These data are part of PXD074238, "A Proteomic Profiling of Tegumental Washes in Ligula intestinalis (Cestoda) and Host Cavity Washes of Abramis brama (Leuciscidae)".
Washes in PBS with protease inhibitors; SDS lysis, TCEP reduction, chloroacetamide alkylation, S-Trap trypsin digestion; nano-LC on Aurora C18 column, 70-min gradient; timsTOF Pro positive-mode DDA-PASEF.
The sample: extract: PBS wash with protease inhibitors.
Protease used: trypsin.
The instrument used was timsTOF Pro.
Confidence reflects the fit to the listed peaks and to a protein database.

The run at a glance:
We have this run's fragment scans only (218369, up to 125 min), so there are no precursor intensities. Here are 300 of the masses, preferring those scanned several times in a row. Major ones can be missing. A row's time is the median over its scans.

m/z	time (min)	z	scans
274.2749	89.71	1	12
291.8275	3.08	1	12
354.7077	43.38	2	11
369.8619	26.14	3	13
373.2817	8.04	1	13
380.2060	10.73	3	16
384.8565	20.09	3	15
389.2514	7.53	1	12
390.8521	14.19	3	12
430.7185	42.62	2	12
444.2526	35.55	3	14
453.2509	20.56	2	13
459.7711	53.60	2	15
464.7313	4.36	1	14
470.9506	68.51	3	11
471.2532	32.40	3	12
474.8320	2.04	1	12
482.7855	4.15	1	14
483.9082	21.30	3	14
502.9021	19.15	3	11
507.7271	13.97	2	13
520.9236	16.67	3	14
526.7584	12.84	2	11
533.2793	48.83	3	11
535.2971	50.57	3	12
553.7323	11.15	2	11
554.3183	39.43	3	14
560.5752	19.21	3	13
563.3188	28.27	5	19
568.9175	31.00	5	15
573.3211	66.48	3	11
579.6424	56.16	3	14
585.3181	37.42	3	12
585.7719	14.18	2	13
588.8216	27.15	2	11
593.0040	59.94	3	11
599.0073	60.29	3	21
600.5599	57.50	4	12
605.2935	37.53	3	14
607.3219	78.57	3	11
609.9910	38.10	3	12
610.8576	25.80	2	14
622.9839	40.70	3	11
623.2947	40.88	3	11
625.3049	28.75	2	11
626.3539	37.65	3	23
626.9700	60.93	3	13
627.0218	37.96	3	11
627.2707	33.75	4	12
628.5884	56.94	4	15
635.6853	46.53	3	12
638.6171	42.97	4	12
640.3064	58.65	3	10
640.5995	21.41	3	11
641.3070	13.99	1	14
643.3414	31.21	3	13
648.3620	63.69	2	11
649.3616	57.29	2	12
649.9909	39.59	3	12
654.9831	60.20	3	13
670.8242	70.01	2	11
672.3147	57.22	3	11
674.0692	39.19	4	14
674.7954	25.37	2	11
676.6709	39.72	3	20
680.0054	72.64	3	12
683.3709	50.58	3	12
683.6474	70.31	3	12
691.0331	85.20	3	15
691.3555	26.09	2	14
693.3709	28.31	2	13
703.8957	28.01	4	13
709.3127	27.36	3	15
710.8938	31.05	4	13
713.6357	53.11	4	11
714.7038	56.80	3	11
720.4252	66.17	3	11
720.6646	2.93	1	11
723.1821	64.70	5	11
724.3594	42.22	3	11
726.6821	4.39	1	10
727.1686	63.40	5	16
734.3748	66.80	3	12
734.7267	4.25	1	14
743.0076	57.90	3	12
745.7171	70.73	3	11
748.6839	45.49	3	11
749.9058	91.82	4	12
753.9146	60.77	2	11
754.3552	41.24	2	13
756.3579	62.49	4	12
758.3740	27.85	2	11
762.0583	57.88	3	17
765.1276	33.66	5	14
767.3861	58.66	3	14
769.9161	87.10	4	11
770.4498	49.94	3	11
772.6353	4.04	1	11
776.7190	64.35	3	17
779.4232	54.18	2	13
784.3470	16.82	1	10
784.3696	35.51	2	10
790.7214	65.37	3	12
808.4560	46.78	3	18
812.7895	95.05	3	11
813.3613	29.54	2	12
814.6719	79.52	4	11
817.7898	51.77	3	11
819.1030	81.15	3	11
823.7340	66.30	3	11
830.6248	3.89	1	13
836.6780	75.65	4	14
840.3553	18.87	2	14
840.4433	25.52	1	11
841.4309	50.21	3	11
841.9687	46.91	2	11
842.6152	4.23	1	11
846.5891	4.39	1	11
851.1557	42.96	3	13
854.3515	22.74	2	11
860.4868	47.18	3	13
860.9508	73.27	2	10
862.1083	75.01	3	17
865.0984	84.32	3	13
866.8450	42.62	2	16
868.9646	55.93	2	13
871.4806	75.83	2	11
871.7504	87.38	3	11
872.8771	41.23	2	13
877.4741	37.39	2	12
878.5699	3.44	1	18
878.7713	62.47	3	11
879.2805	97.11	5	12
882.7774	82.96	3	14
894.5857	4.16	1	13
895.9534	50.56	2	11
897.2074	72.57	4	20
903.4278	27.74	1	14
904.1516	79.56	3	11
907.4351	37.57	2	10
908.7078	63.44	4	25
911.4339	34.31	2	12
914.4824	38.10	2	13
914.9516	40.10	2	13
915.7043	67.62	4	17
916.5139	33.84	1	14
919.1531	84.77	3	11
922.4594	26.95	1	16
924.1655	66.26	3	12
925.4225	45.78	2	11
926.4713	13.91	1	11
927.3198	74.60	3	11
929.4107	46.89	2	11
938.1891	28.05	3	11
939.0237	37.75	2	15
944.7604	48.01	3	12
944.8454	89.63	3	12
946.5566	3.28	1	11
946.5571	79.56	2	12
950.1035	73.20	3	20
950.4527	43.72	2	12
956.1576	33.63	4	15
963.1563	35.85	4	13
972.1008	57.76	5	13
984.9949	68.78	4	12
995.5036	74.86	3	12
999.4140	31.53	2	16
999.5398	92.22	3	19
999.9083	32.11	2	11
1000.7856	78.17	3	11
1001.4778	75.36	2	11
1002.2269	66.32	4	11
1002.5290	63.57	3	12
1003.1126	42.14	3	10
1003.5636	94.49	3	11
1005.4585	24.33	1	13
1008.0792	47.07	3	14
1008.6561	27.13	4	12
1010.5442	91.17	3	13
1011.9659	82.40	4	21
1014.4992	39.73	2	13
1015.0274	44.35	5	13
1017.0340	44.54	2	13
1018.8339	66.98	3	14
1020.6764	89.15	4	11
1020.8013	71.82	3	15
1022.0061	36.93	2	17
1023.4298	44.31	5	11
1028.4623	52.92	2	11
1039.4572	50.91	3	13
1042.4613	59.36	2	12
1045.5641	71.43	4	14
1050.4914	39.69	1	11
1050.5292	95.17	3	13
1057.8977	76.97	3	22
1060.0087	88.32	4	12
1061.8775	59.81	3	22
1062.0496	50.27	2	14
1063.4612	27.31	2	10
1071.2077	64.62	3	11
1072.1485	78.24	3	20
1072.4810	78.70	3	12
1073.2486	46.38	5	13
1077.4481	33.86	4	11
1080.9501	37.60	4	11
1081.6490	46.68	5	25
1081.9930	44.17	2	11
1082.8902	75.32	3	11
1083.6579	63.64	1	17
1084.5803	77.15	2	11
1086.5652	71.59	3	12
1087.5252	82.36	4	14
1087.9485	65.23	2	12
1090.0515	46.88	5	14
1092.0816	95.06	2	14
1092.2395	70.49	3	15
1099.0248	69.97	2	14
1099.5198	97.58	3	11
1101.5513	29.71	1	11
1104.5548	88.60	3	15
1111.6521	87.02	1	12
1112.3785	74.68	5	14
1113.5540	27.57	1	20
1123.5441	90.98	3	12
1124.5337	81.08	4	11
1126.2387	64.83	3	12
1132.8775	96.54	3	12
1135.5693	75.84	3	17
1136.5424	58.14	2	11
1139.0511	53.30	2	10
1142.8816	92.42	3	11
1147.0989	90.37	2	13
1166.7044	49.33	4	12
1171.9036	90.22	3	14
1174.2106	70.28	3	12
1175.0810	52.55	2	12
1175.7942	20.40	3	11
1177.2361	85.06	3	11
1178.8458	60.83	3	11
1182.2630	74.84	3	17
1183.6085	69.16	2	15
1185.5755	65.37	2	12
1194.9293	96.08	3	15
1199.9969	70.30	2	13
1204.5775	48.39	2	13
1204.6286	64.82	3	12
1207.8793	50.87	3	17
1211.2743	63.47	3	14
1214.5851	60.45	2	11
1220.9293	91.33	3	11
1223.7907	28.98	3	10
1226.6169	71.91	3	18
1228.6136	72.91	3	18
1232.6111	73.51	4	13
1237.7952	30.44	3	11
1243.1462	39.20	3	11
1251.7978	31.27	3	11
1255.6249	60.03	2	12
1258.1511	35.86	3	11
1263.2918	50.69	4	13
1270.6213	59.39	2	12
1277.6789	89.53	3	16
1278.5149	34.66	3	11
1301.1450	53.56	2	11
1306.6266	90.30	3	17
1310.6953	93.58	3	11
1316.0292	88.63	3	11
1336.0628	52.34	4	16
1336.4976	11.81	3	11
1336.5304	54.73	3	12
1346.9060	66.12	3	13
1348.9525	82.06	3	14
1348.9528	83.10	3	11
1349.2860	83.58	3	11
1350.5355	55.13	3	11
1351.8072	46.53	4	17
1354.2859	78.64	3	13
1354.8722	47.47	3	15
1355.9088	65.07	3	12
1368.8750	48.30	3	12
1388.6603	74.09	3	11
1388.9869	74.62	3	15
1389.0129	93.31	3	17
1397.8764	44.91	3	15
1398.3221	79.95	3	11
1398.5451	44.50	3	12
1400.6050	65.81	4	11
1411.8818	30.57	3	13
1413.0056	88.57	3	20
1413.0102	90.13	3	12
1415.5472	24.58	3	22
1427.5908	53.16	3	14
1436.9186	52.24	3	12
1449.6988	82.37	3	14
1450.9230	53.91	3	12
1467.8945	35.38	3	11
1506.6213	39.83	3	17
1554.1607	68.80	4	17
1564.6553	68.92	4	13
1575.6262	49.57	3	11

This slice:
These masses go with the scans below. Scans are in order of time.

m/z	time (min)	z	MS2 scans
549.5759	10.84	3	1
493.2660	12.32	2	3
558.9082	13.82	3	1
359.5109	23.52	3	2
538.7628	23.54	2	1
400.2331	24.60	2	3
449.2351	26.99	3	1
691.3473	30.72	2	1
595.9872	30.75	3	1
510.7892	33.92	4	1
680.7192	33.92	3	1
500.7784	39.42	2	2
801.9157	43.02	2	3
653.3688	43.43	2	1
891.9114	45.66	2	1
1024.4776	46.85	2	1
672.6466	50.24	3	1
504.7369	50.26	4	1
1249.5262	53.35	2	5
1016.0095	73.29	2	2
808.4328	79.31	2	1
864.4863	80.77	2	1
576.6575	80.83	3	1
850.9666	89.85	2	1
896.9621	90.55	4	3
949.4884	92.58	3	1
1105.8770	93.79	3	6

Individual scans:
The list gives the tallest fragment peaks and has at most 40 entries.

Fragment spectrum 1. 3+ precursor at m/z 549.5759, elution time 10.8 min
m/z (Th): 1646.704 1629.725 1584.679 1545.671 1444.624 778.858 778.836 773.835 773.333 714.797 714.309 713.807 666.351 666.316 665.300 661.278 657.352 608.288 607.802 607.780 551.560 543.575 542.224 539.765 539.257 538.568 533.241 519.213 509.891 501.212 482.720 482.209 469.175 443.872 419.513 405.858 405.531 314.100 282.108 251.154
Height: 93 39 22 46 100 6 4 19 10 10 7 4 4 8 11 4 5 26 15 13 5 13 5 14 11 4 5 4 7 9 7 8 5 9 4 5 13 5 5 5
Possible sequences:
1. TTDDHIEREQC(+57.02)SR (confidence 99%)
Annotation: 1444.624: y11, 1646.704: precursor, 1545.671: y12, 543.575: precursor-H2O+++, 607.780: y9++, 665.300: y10++, 539.257: y8++, 773.333: y12++, 443.872: y10+++, 482.209: y11+++, 482.720: y7++, 714.309: y11-NH3++, 661.278: y5-H2O, 713.807: y11-H2O++

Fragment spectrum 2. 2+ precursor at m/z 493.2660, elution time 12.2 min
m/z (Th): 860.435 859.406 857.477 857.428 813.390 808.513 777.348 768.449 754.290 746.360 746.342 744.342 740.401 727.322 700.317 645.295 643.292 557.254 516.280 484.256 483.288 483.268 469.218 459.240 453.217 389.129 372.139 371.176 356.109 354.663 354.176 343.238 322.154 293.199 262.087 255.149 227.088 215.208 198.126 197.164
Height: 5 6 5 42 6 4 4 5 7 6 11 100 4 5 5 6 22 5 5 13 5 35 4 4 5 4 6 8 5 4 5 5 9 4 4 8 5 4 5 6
Possible sequences:
1. KITC(+57.02)PNPR (confidence 99%)
Annotation: 744.342: y6, 857.428: y7, 483.268: y4, 643.292: y5, 484.256: precursor-H2O++, 322.154: y5++, 255.149: y2-NH3, 343.238: b3, 727.322: y6-NH3, 262.087: int TC(+57.02)

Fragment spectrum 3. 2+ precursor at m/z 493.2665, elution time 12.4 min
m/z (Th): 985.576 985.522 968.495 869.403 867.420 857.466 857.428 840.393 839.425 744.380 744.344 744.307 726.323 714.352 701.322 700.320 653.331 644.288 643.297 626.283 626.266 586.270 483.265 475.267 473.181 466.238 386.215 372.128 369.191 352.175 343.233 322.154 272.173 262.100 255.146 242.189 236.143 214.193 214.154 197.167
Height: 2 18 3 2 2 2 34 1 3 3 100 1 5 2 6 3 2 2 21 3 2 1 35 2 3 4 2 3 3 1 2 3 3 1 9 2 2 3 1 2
Same precursor as scan 2 and at about the same time. Shared peaks include that scan's b3, y4, y5, y5++, y6 and y7.
Possible sequences:
1. KITC(+57.02)PNPR (confidence 99%)
Annotation: 744.344: y6, 483.265: y4, 857.428: y7, 643.297: y5, 985.522: precursor, 255.146: y2-NH3, 726.323: y6-H2O, 466.238: y4-NH3, 322.154: y5++, 473.181: int TC(+57.02)PN, 839.425: y7-H2O, 272.173: y2, 369.191: y3-NH3, 214.193: a2, 386.215: y3, 343.233: b3, 626.266: y5-NH3, 714.352: b6, 242.189: b2, 840.393: y7-NH3

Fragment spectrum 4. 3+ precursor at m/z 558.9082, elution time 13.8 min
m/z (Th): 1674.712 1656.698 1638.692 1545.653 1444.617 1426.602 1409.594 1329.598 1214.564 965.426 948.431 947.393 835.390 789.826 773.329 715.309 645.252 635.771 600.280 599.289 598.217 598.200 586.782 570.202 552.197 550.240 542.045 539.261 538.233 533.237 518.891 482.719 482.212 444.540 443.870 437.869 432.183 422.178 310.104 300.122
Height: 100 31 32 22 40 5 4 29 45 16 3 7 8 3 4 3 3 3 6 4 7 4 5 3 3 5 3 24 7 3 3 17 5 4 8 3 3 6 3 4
Compared with scan 1, the neutral mass is about 28.00 Da heavier. The peaks in common include scan 1's y7++, y8++, y10+++, y11, y11+++, y12 and y12++.
Possible sequences:
1. (+27.99)-TTDDHIEREQC(+57.02)SR (confidence 80%)
2. T(+27.99)TDDHIEREQC(+57.02)SR (confidence 5%)
Annotation (top candidate): 1674.712: precursor, 1214.564: y9, 1444.617: y11, 1329.598: y10, 539.261: y8++, 1545.653: y12, 482.719: y7++, 835.390: y6, 443.870: y10+++, 947.393: y7-NH3, 598.217: b5, 422.178: y3, 550.240: y4, 482.212: y11+++, 1426.602: y11-H2O, 773.329: y12++

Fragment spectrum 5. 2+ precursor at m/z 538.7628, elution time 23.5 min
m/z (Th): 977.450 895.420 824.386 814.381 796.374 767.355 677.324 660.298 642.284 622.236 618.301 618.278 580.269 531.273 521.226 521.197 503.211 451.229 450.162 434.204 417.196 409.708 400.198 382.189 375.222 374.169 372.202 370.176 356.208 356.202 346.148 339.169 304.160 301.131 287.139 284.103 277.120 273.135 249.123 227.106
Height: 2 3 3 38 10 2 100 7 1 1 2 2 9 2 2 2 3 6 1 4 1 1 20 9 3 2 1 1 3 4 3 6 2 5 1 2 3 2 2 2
Possible sequences:
1. VYHPEFER (confidence 99%)
Annotation: 677.324: y5, 814.381: y6, 400.198: b3, 796.374: y6-H2O, 382.189: b3-H2O, 580.269: y4, 660.298: y5-NH3, 339.169: y5++, 451.229: y3, 301.131: int YH, 434.204: y3-NH3, 277.120: int EF, 503.211: int PEFE, 273.135: int YH-CO, 304.160: y2, 374.169: int PEF, 977.450: y7, 249.123: int EF-CO, 287.139: y2-NH3, 372.202: a3

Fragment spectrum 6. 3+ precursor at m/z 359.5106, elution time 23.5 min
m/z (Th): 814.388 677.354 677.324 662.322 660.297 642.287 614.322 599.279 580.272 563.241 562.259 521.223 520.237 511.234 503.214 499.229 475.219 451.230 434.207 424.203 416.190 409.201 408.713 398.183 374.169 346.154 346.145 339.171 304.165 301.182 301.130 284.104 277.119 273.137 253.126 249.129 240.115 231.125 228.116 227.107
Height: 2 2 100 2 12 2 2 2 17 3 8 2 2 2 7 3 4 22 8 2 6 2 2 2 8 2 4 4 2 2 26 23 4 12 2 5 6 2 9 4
The same neutral mass as scan 5, at another charge and at about the same time. Recurring here: that scan's y2, y3, y4, y5, y5++ and y6.
Possible sequences:
1. VYHPEFER (confidence 99%)
Annotation: 677.324: y5, 301.130: int YH, 451.230: y3, 580.272: y4, 660.297: y5-NH3, 273.137: int YH-CO, 434.207: y3-NH3, 562.259: y4-H2O, 374.169: int PEF, 503.214: int PEFE, 249.129: b4++, 277.119: int EF, 339.171: y5++, 563.241: y4-NH3, 398.183: int YHP, 304.165: y2, 814.388: y6, 511.234: int HPEF

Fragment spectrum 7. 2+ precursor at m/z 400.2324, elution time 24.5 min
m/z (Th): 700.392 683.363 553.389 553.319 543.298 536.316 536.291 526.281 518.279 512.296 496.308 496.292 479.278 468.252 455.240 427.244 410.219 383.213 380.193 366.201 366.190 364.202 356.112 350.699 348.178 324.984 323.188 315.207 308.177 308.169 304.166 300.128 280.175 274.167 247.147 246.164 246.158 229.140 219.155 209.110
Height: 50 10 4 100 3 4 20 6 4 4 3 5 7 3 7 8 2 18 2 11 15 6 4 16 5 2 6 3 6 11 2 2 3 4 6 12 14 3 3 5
Possible sequences:
1. VFGLHAR (confidence 99%)
Annotation: 553.319: y5, 700.392: y6, 536.291: b5-H2O, 383.213: y3, 350.699: y6++, 366.190: y3-NH3, 246.158: y2, 683.363: y6-NH3, 455.240: int FGLH, 479.278: y4-NH3, 247.147: b2, 496.292: y4, 304.166: b3

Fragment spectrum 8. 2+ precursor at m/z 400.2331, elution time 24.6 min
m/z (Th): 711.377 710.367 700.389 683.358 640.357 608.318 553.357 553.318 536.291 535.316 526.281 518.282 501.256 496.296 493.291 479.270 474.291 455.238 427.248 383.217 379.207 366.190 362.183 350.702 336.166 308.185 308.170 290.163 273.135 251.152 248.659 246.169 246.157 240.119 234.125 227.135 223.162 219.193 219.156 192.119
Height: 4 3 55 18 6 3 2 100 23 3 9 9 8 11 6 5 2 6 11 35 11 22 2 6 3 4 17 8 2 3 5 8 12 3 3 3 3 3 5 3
The same precursor as scan 7 and at about the same time. The peaks in common include scan 7's y2, y3, y4, y5, y6 and y6++.
Possible sequences:
1. VFGLHAR (confidence 99%)
Annotation: 553.318: y5, 700.389: y6, 383.217: y3, 536.291: b5-H2O, 366.190: y3-NH3, 683.358: y6-NH3, 308.170: int GLH, 246.157: y2, 379.207: int GLHA, 496.296: y4, 455.238: int FGLH, 350.702: y6++, 479.270: y4-NH3, 251.152: int LH

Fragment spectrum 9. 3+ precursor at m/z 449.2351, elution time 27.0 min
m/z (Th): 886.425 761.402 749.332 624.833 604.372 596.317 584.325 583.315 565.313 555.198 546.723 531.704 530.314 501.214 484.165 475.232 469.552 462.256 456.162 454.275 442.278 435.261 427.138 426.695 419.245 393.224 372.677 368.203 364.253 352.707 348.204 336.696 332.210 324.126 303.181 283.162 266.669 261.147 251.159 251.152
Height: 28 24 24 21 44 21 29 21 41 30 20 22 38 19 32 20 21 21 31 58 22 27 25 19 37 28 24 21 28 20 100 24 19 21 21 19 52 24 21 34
Possible sequences:
1. PLHIAAC(+57.02)EGHLK (confidence 95%)
Annotation: 348.204: b3, 454.275: y4, 266.669: b5++, 565.313: y5-H2O, 484.165: int C(+57.02)EGH, 393.224: int HIAA, 583.315: y5, 624.833: y11++, 475.232: b9++, 283.162: y5-H2O++

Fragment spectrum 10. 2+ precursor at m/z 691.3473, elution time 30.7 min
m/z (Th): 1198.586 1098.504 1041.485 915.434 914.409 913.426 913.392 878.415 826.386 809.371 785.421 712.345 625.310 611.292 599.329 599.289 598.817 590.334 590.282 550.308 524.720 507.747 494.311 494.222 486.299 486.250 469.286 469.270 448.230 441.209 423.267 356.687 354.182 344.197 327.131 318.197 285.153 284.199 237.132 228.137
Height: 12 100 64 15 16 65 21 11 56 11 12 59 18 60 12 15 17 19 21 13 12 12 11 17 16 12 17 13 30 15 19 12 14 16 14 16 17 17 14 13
Possible sequences:
1. ALVGQSNTYMAAR (confidence 99%)
Annotation: 1098.504: y10, 913.426: y8, 1041.485: y9, 611.292: y5, 712.345: y6, 826.386: y7, 448.230: y4, 590.282: y11-H2O++, 284.199: b3, 599.289: y11++, 469.270: b5, 809.371: y7-NH3

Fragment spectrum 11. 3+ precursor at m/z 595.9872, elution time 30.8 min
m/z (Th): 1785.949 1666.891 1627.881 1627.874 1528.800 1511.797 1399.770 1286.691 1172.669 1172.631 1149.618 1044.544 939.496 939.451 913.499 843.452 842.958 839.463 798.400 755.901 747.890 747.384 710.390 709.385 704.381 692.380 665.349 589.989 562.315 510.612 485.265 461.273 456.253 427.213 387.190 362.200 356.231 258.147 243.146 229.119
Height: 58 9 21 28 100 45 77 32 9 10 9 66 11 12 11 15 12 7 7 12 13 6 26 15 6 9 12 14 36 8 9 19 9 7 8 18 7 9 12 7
Possible sequences: none found

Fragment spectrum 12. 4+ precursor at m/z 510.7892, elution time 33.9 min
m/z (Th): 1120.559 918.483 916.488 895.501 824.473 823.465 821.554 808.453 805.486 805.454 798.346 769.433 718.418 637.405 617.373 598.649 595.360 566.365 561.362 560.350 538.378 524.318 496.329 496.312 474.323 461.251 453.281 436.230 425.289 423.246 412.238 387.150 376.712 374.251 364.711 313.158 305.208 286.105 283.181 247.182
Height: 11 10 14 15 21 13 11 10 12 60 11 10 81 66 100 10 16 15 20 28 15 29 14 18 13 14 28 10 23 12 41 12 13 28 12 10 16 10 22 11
Possible sequences:
1. IVAPGKGILAADESTGSVAKR (confidence 90%)
Annotation: 617.373: y6, 718.418: y7, 805.454: y8, 453.281: int PGKGI, 560.350: y5, 374.251: y3, 566.365: b6, 916.488: y9-H2O, 387.150: int AADE, 1120.559: y11

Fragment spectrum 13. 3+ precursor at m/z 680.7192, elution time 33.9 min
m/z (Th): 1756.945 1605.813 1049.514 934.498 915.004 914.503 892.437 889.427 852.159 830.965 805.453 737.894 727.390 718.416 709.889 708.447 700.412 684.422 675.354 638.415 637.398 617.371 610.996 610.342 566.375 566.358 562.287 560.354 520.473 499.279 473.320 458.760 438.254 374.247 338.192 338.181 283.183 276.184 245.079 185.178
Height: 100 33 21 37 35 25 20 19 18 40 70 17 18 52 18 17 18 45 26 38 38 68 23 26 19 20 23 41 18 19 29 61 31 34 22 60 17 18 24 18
Same neutral mass as scan 12, in a different charge state and at about the same time. The peaks in common include scan 12's b6, y3, y5, y6, y7 and y8.
Possible sequences:
1. IVAPGKGILAADESTGSVAKR (confidence 99%)
Annotation: 1756.945: y18, 805.453: y8, 617.371: y6, 718.416: y7, 560.354: y5, 934.498: y9, 915.004: y19++ iso1, 374.247: y3, 473.320: y4, 914.503: y19++, 1049.514: y10, 566.358: b6, 700.412: y7-H2O, 737.894: y15++

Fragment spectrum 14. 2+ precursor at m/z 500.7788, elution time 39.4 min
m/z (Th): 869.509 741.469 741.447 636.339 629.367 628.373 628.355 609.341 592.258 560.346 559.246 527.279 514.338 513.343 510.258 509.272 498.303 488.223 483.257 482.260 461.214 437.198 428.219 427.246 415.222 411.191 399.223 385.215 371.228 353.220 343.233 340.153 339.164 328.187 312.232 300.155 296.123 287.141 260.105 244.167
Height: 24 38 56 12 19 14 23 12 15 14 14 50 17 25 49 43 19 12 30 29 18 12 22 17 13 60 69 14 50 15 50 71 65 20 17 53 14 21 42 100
Possible sequences:
1. MQLDAVVPK (confidence 99%)
Annotation: 244.167: y2, 399.223: int LDAV, 741.447: y7, 300.155: int LDA, 371.228: y7++, 343.233: y3, 260.105: b2, 513.343: y5, 869.509: y8, 628.373: y6, 559.246: b5, 488.223: b4

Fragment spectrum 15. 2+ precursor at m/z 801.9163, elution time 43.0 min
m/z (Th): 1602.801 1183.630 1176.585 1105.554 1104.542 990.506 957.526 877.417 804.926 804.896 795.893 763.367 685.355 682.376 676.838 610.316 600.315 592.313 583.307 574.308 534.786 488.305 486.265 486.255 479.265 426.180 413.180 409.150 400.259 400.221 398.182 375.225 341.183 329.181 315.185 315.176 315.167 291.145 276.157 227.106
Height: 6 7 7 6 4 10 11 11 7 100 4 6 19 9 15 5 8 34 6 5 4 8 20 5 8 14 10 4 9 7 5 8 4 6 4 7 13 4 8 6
Possible sequences:
1. VSAGIANLNYNPVDR (confidence 99%)
Annotation: 486.265: y4, 315.167: b4, 877.417: y7, 990.506: y8, 600.315: y5, 763.367: y6, 1105.554: y9 iso1, 1104.542: y9

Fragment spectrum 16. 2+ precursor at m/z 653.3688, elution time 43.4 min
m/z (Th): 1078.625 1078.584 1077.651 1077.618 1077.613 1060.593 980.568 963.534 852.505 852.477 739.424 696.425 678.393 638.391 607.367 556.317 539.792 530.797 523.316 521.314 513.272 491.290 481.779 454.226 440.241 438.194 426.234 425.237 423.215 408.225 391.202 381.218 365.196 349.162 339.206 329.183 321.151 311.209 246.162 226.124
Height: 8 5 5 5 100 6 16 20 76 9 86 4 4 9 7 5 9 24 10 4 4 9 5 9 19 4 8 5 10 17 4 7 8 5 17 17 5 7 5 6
Possible sequences:
1. DIPQLSIVGHAR (confidence 99%)
Annotation: 739.424: y7, 852.505: y8, 530.797: b10++, 963.534: y9-NH3, 440.241: y4, 339.206: int IPQ, 329.183: int QLS, 980.568: y9, 423.215: y4-NH3, 638.391: int PQLSIV, 454.226: b4, 365.196: int VGHA, 426.234: a4, 1060.593: b10, 1077.618: y10, 481.779: y9-H2O++

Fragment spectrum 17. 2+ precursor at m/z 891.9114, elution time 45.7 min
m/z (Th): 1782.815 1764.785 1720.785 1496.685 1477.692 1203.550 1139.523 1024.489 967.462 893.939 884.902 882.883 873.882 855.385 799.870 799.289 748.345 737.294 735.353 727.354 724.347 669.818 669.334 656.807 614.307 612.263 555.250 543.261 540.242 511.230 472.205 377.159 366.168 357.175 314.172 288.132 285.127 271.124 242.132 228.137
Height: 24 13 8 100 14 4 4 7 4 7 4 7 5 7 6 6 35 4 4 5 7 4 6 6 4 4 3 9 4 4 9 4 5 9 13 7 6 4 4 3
Possible sequences:
1. WTPSATN(+0.98)GLELNYC(+57.02)R (confidence 80%)
2. something else (confidence 20%)
Annotation: 748.345: y13++, 1782.815: precursor, 1477.692: y13-H2O, 543.261: b5, 472.205: int PSATN(+0.98), 357.175: int ELN, 288.132: b2, 1024.489: y8, 612.263: y4, 1139.523: y9, 967.462: y7

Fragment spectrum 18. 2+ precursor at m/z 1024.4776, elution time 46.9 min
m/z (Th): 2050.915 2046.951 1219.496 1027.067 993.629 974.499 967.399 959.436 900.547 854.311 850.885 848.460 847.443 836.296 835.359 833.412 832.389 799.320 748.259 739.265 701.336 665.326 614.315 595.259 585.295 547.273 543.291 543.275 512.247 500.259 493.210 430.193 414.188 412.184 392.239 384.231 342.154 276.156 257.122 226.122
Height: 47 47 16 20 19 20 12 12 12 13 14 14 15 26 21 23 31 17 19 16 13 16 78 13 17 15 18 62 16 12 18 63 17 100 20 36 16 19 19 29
Possible sequences:
1. (+27.99)-TQTAIASEDMPNTLAEAEK (confidence 40%)
2. something else (confidence 60%)
Annotation: 412.184: b4-H2O, 614.315: b6, 430.193: b4, 543.275: b5, 276.156: y2, 547.273: y5

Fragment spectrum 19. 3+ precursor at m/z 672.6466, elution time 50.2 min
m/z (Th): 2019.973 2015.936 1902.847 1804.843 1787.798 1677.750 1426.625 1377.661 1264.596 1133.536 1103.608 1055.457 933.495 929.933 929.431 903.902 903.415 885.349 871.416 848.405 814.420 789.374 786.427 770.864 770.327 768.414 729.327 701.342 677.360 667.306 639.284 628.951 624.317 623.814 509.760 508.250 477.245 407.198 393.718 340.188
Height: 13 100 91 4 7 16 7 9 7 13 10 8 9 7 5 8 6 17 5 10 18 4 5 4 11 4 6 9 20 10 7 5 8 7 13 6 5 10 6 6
Possible sequences:
1. LPEHLSHFGIDMMTMEK (confidence 99%)
Annotation: 2015.936: precursor, 1902.847: y16, 677.360: b6, 814.420: b7, 885.349: y7, 509.760: b9++, 770.327: y6, 407.198: y3, 1377.661: b12, 1055.457: y9, 624.317: b11++ iso1, 639.284: y5, 1787.798: y15-H2O, 1426.625: y12, 623.814: b11++, 508.250: y4, 903.415: y15++, 340.188: b3, 477.245: b4, 786.427: a7

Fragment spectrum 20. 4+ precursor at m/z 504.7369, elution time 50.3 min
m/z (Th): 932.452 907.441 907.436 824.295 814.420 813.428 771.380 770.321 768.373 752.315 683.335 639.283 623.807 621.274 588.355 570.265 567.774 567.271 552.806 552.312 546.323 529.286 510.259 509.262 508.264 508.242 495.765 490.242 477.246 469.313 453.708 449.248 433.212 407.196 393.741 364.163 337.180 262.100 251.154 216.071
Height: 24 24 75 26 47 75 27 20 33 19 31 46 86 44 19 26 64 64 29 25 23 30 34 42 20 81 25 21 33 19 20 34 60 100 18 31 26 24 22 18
The same neutral mass as scan 19, at another charge and at about the same time. Shared peaks include that scan's b4, b7, b11++, y3, y4, y5 and y6.
Possible sequences:
1. LPEHLSHFGIDMMTMEK (confidence 90%)
Annotation: 407.196: y3, 623.807: b11++, 508.242: y4, 814.420: b7, 639.283: y5, 621.274: y5-H2O, 449.248: a4, 477.246: b4, 364.163: int PEH, 770.321: y6, 752.315: y6-H2O

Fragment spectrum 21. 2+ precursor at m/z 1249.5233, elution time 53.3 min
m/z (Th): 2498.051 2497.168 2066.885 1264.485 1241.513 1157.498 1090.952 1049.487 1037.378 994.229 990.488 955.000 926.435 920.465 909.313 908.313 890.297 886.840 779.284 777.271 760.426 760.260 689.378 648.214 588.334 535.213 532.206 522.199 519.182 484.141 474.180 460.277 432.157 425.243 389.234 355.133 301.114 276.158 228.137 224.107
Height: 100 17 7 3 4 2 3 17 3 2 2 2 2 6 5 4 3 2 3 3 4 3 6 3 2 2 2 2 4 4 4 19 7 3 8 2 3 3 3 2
Possible sequences:
1. NADMSEEMQQDAVEC(+57.02)ATQALEK (confidence 99%)
Annotation: 2498.051: precursor, 460.277: y4, 1049.487: y9, 389.234: y3, 2066.885: y18, 432.157: b4, 920.465: y8, 689.378: y6, 760.426: y7, 908.313: b8, 519.182: b5, 301.114: b3, 890.297: b8-H2O, 276.158: y2, 777.271: b7, 1090.952: y19-NH3++, 760.260: b7-NH3, 588.334: y5

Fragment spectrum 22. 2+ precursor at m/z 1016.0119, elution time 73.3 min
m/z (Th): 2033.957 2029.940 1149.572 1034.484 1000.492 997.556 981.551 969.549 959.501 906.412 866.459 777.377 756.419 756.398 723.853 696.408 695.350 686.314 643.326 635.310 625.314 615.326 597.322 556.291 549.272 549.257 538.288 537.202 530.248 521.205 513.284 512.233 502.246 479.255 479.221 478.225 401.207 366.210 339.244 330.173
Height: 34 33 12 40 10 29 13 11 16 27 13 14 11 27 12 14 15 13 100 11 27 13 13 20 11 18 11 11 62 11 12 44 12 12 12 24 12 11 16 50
Possible sequences:
1. SLEAEILQLQEDLASSER (confidence 99%)
Annotation: 643.326: b6, 530.248: b5, 512.233: b5-H2O, 1034.484: y9, 997.556: b9, 906.412: y8, 625.314: b6-H2O, 478.225: y4, 549.257: y5, 777.377: y7, 866.459: b8-H2O, 401.207: b4, 756.419: b7

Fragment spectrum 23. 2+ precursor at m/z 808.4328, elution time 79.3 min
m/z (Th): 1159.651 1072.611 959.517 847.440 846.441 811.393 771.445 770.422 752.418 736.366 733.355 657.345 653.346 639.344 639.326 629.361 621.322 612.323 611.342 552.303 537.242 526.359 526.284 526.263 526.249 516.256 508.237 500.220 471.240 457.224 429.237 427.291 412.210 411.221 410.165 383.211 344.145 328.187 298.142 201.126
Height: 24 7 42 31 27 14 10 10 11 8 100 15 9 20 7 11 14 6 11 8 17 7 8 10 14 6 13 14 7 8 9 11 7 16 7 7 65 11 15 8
Possible sequences:
1. EDVLSLLLPVMGDSK (confidence 99%)
Annotation: 733.355: y7, 344.145: b3, 959.517: y9, 846.441: y8, 1159.651: y11, 537.242: y5, 657.345: b6, 526.249: b5-H2O, 500.220: int PVMGD, 752.418: b7-H2O, 427.291: int LSLL, 328.187: int DVL, 770.422: b7, 429.237: a4, 457.224: b4, 1072.611: y10, 639.326: b6-H2O

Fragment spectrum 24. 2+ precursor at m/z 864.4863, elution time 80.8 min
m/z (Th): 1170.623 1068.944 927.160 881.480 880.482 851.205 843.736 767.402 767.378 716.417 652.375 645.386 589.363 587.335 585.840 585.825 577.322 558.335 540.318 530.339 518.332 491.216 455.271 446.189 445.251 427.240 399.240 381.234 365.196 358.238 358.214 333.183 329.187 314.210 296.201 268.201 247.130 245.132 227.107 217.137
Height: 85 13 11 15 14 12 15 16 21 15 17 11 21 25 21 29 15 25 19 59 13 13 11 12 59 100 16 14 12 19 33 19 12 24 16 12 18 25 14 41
Possible sequences:
1. IMLSLPEEVQALISGK (confidence 90%)
Annotation: 427.240: b4-H2O, 1170.623: y11, 445.251: b4, 530.339: a5, 217.137: a2, 358.214: b3, 585.825: y11++, 245.132: b2, 558.335: b5, 314.210: int LSL, 540.318: b5-H2O, 399.240: y8-H2O++, 716.417: y7

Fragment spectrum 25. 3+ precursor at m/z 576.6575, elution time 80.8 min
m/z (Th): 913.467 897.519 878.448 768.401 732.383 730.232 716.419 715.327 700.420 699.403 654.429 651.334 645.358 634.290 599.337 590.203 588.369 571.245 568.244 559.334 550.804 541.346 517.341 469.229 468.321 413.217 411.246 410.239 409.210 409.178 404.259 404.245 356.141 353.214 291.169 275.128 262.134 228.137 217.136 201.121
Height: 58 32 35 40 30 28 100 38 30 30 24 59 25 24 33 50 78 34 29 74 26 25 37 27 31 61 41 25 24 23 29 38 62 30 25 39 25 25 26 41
Possible sequences:
1. IMLSLPEEVQALISGK (confidence 90%)
Annotation: 716.419: y7, 588.369: y6, 913.467: b8, 404.245: y4, 517.341: y5, 699.403: y7-NH3, 469.229: int LPEE, 217.136: a2, 291.169: y3

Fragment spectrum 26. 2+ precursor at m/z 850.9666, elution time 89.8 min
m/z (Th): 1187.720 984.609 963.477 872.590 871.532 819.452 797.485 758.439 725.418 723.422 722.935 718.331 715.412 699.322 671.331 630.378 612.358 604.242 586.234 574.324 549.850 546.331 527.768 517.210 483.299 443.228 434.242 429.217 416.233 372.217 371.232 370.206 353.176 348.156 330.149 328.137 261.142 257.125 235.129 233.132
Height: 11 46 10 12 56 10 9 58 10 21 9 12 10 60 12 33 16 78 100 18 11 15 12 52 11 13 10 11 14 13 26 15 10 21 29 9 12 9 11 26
Possible sequences:
1. C(+39.99)LPYSLLLQQLELK (confidence 70%)
2. something else (confidence 30%)
Annotation: 586.234: b5-H2O, 604.242: b5, 699.322: b6-H2O, 758.439: y6, 871.532: y7, 517.210: b4, 984.609: y8, 630.378: y5, 371.232: y3-H2O, 348.156: int PYS, 574.324: int PYSLL, 370.206: int LQQ, 372.217: y3-NH3, 722.935: y12++, 257.125: int QQ

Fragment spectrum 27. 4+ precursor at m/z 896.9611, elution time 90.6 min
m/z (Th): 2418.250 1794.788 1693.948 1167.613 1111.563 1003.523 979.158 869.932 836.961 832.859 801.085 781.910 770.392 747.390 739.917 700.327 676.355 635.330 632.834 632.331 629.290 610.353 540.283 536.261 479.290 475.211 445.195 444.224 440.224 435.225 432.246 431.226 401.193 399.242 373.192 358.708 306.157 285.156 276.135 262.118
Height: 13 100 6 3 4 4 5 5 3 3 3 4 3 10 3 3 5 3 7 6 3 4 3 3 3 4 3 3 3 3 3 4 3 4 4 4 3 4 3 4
Possible sequences:
1. KLDSLTTGFGFPVGAATLADEVGIDVAAHVAEDLGK (confidence 60%)
2. something else (confidence 40%)
Annotation: 2418.250: y25, 747.390: y15++, 632.834: b12++, 632.331: y6, 1111.563: y23++, 781.910: b16++, 1003.523: b10-NH3, 262.118: int GFG, 1167.613: b11, 432.246: y4

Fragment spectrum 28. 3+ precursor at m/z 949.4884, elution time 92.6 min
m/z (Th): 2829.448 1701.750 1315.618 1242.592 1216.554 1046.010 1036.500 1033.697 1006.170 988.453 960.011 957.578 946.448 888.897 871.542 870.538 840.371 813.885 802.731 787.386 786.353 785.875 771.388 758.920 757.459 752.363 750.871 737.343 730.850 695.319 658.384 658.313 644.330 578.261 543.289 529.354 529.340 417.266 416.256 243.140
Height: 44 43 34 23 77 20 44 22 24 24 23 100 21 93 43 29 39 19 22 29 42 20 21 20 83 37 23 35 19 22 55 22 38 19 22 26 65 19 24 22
Possible sequences:
1. LQGTHYSVQSDVWSMGLSLVELAIGR (confidence 90%)
Annotation: 957.578: y9, 888.897: b16++, 757.459: y7, 1216.554: b11, 529.340: y5, 658.384: y6, 1036.500: b19-H2O++, 1701.750: b15-H2O, 786.353: b14-NH3++, 1315.618: b12, 870.538: y8, 416.256: y4, 1242.592: b23-H2O++, 658.313: b12++, 785.875: b14-H2O++

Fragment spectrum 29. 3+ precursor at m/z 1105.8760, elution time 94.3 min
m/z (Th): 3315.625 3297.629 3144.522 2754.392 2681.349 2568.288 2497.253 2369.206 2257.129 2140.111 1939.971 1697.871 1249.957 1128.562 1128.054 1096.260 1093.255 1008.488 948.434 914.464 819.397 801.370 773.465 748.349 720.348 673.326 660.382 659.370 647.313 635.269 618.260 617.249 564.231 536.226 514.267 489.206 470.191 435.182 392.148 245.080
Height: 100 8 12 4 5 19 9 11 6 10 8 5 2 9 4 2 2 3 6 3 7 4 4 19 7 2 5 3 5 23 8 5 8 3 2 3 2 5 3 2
Possible sequences:
1. TAFDEAIAELDSLNEESYKDSTLIMQLLR (confidence 85%)
2. TAFDEAIAELDTLNEDSYKDSTLIMQLLR (confidence 5%)
Annotation (top candidate): 3315.625: precursor, 635.269: b6, 748.349: b7, 2568.288: y22, 2140.111: y18, 2497.253: y21, 1128.562: y19++ iso1, 1939.971: y16, 564.231: b5, 819.397: b8, 948.434: b9, 435.182: b4, 617.249: b6-H2O, 2681.349: y23, 660.382: y5, 1128.054: y19++, 773.465: y6, 801.370: b8-H2O, 659.370: y11++

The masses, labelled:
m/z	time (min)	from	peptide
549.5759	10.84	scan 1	TTDDHIEREQC(+57.02)SR
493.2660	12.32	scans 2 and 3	KITC(+57.02)PNPR
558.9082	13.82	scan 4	(+27.99)-TTDDHIEREQC(+57.02)SR (site uncertain)
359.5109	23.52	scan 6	VYHPEFER
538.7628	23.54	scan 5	VYHPEFER
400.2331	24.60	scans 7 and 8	VFGLHAR
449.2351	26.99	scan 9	PLHIAAC(+57.02)EGHLK
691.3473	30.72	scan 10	ALVGQSNTYMAAR
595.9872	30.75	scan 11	unknown
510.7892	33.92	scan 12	IVAPGKGILAADESTGSVAKR
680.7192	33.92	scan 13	IVAPGKGILAADESTGSVAKR
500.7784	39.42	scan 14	MQLDAVVPK
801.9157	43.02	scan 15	VSAGIANLNYNPVDR
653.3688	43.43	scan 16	DIPQLSIVGHAR
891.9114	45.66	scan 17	WTPSATN(+0.98)GLELNYC(+57.02)R (uncertain)
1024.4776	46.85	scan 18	(+27.99)-TQTAIASEDMPNTLAEAEK (only a guess)
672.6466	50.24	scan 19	LPEHLSHFGIDMMTMEK
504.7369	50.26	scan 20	LPEHLSHFGIDMMTMEK
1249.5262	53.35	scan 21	NADMSEEMQQDAVEC(+57.02)ATQALEK
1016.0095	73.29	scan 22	SLEAEILQLQEDLASSER
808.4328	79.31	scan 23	EDVLSLLLPVMGDSK
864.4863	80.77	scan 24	IMLSLPEEVQALISGK
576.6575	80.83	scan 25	IMLSLPEEVQALISGK
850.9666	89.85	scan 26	C(+39.99)LPYSLLLQQLELK (uncertain)
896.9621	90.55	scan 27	KLDSLTTGFGFPVGAATLADEVGIDVAAHVAEDLGK (uncertain)
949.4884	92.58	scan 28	LQGTHYSVQSDVWSMGLSLVELAIGR
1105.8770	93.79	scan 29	TAFDEAIAELDSLNEESYKDSTLIMQLLR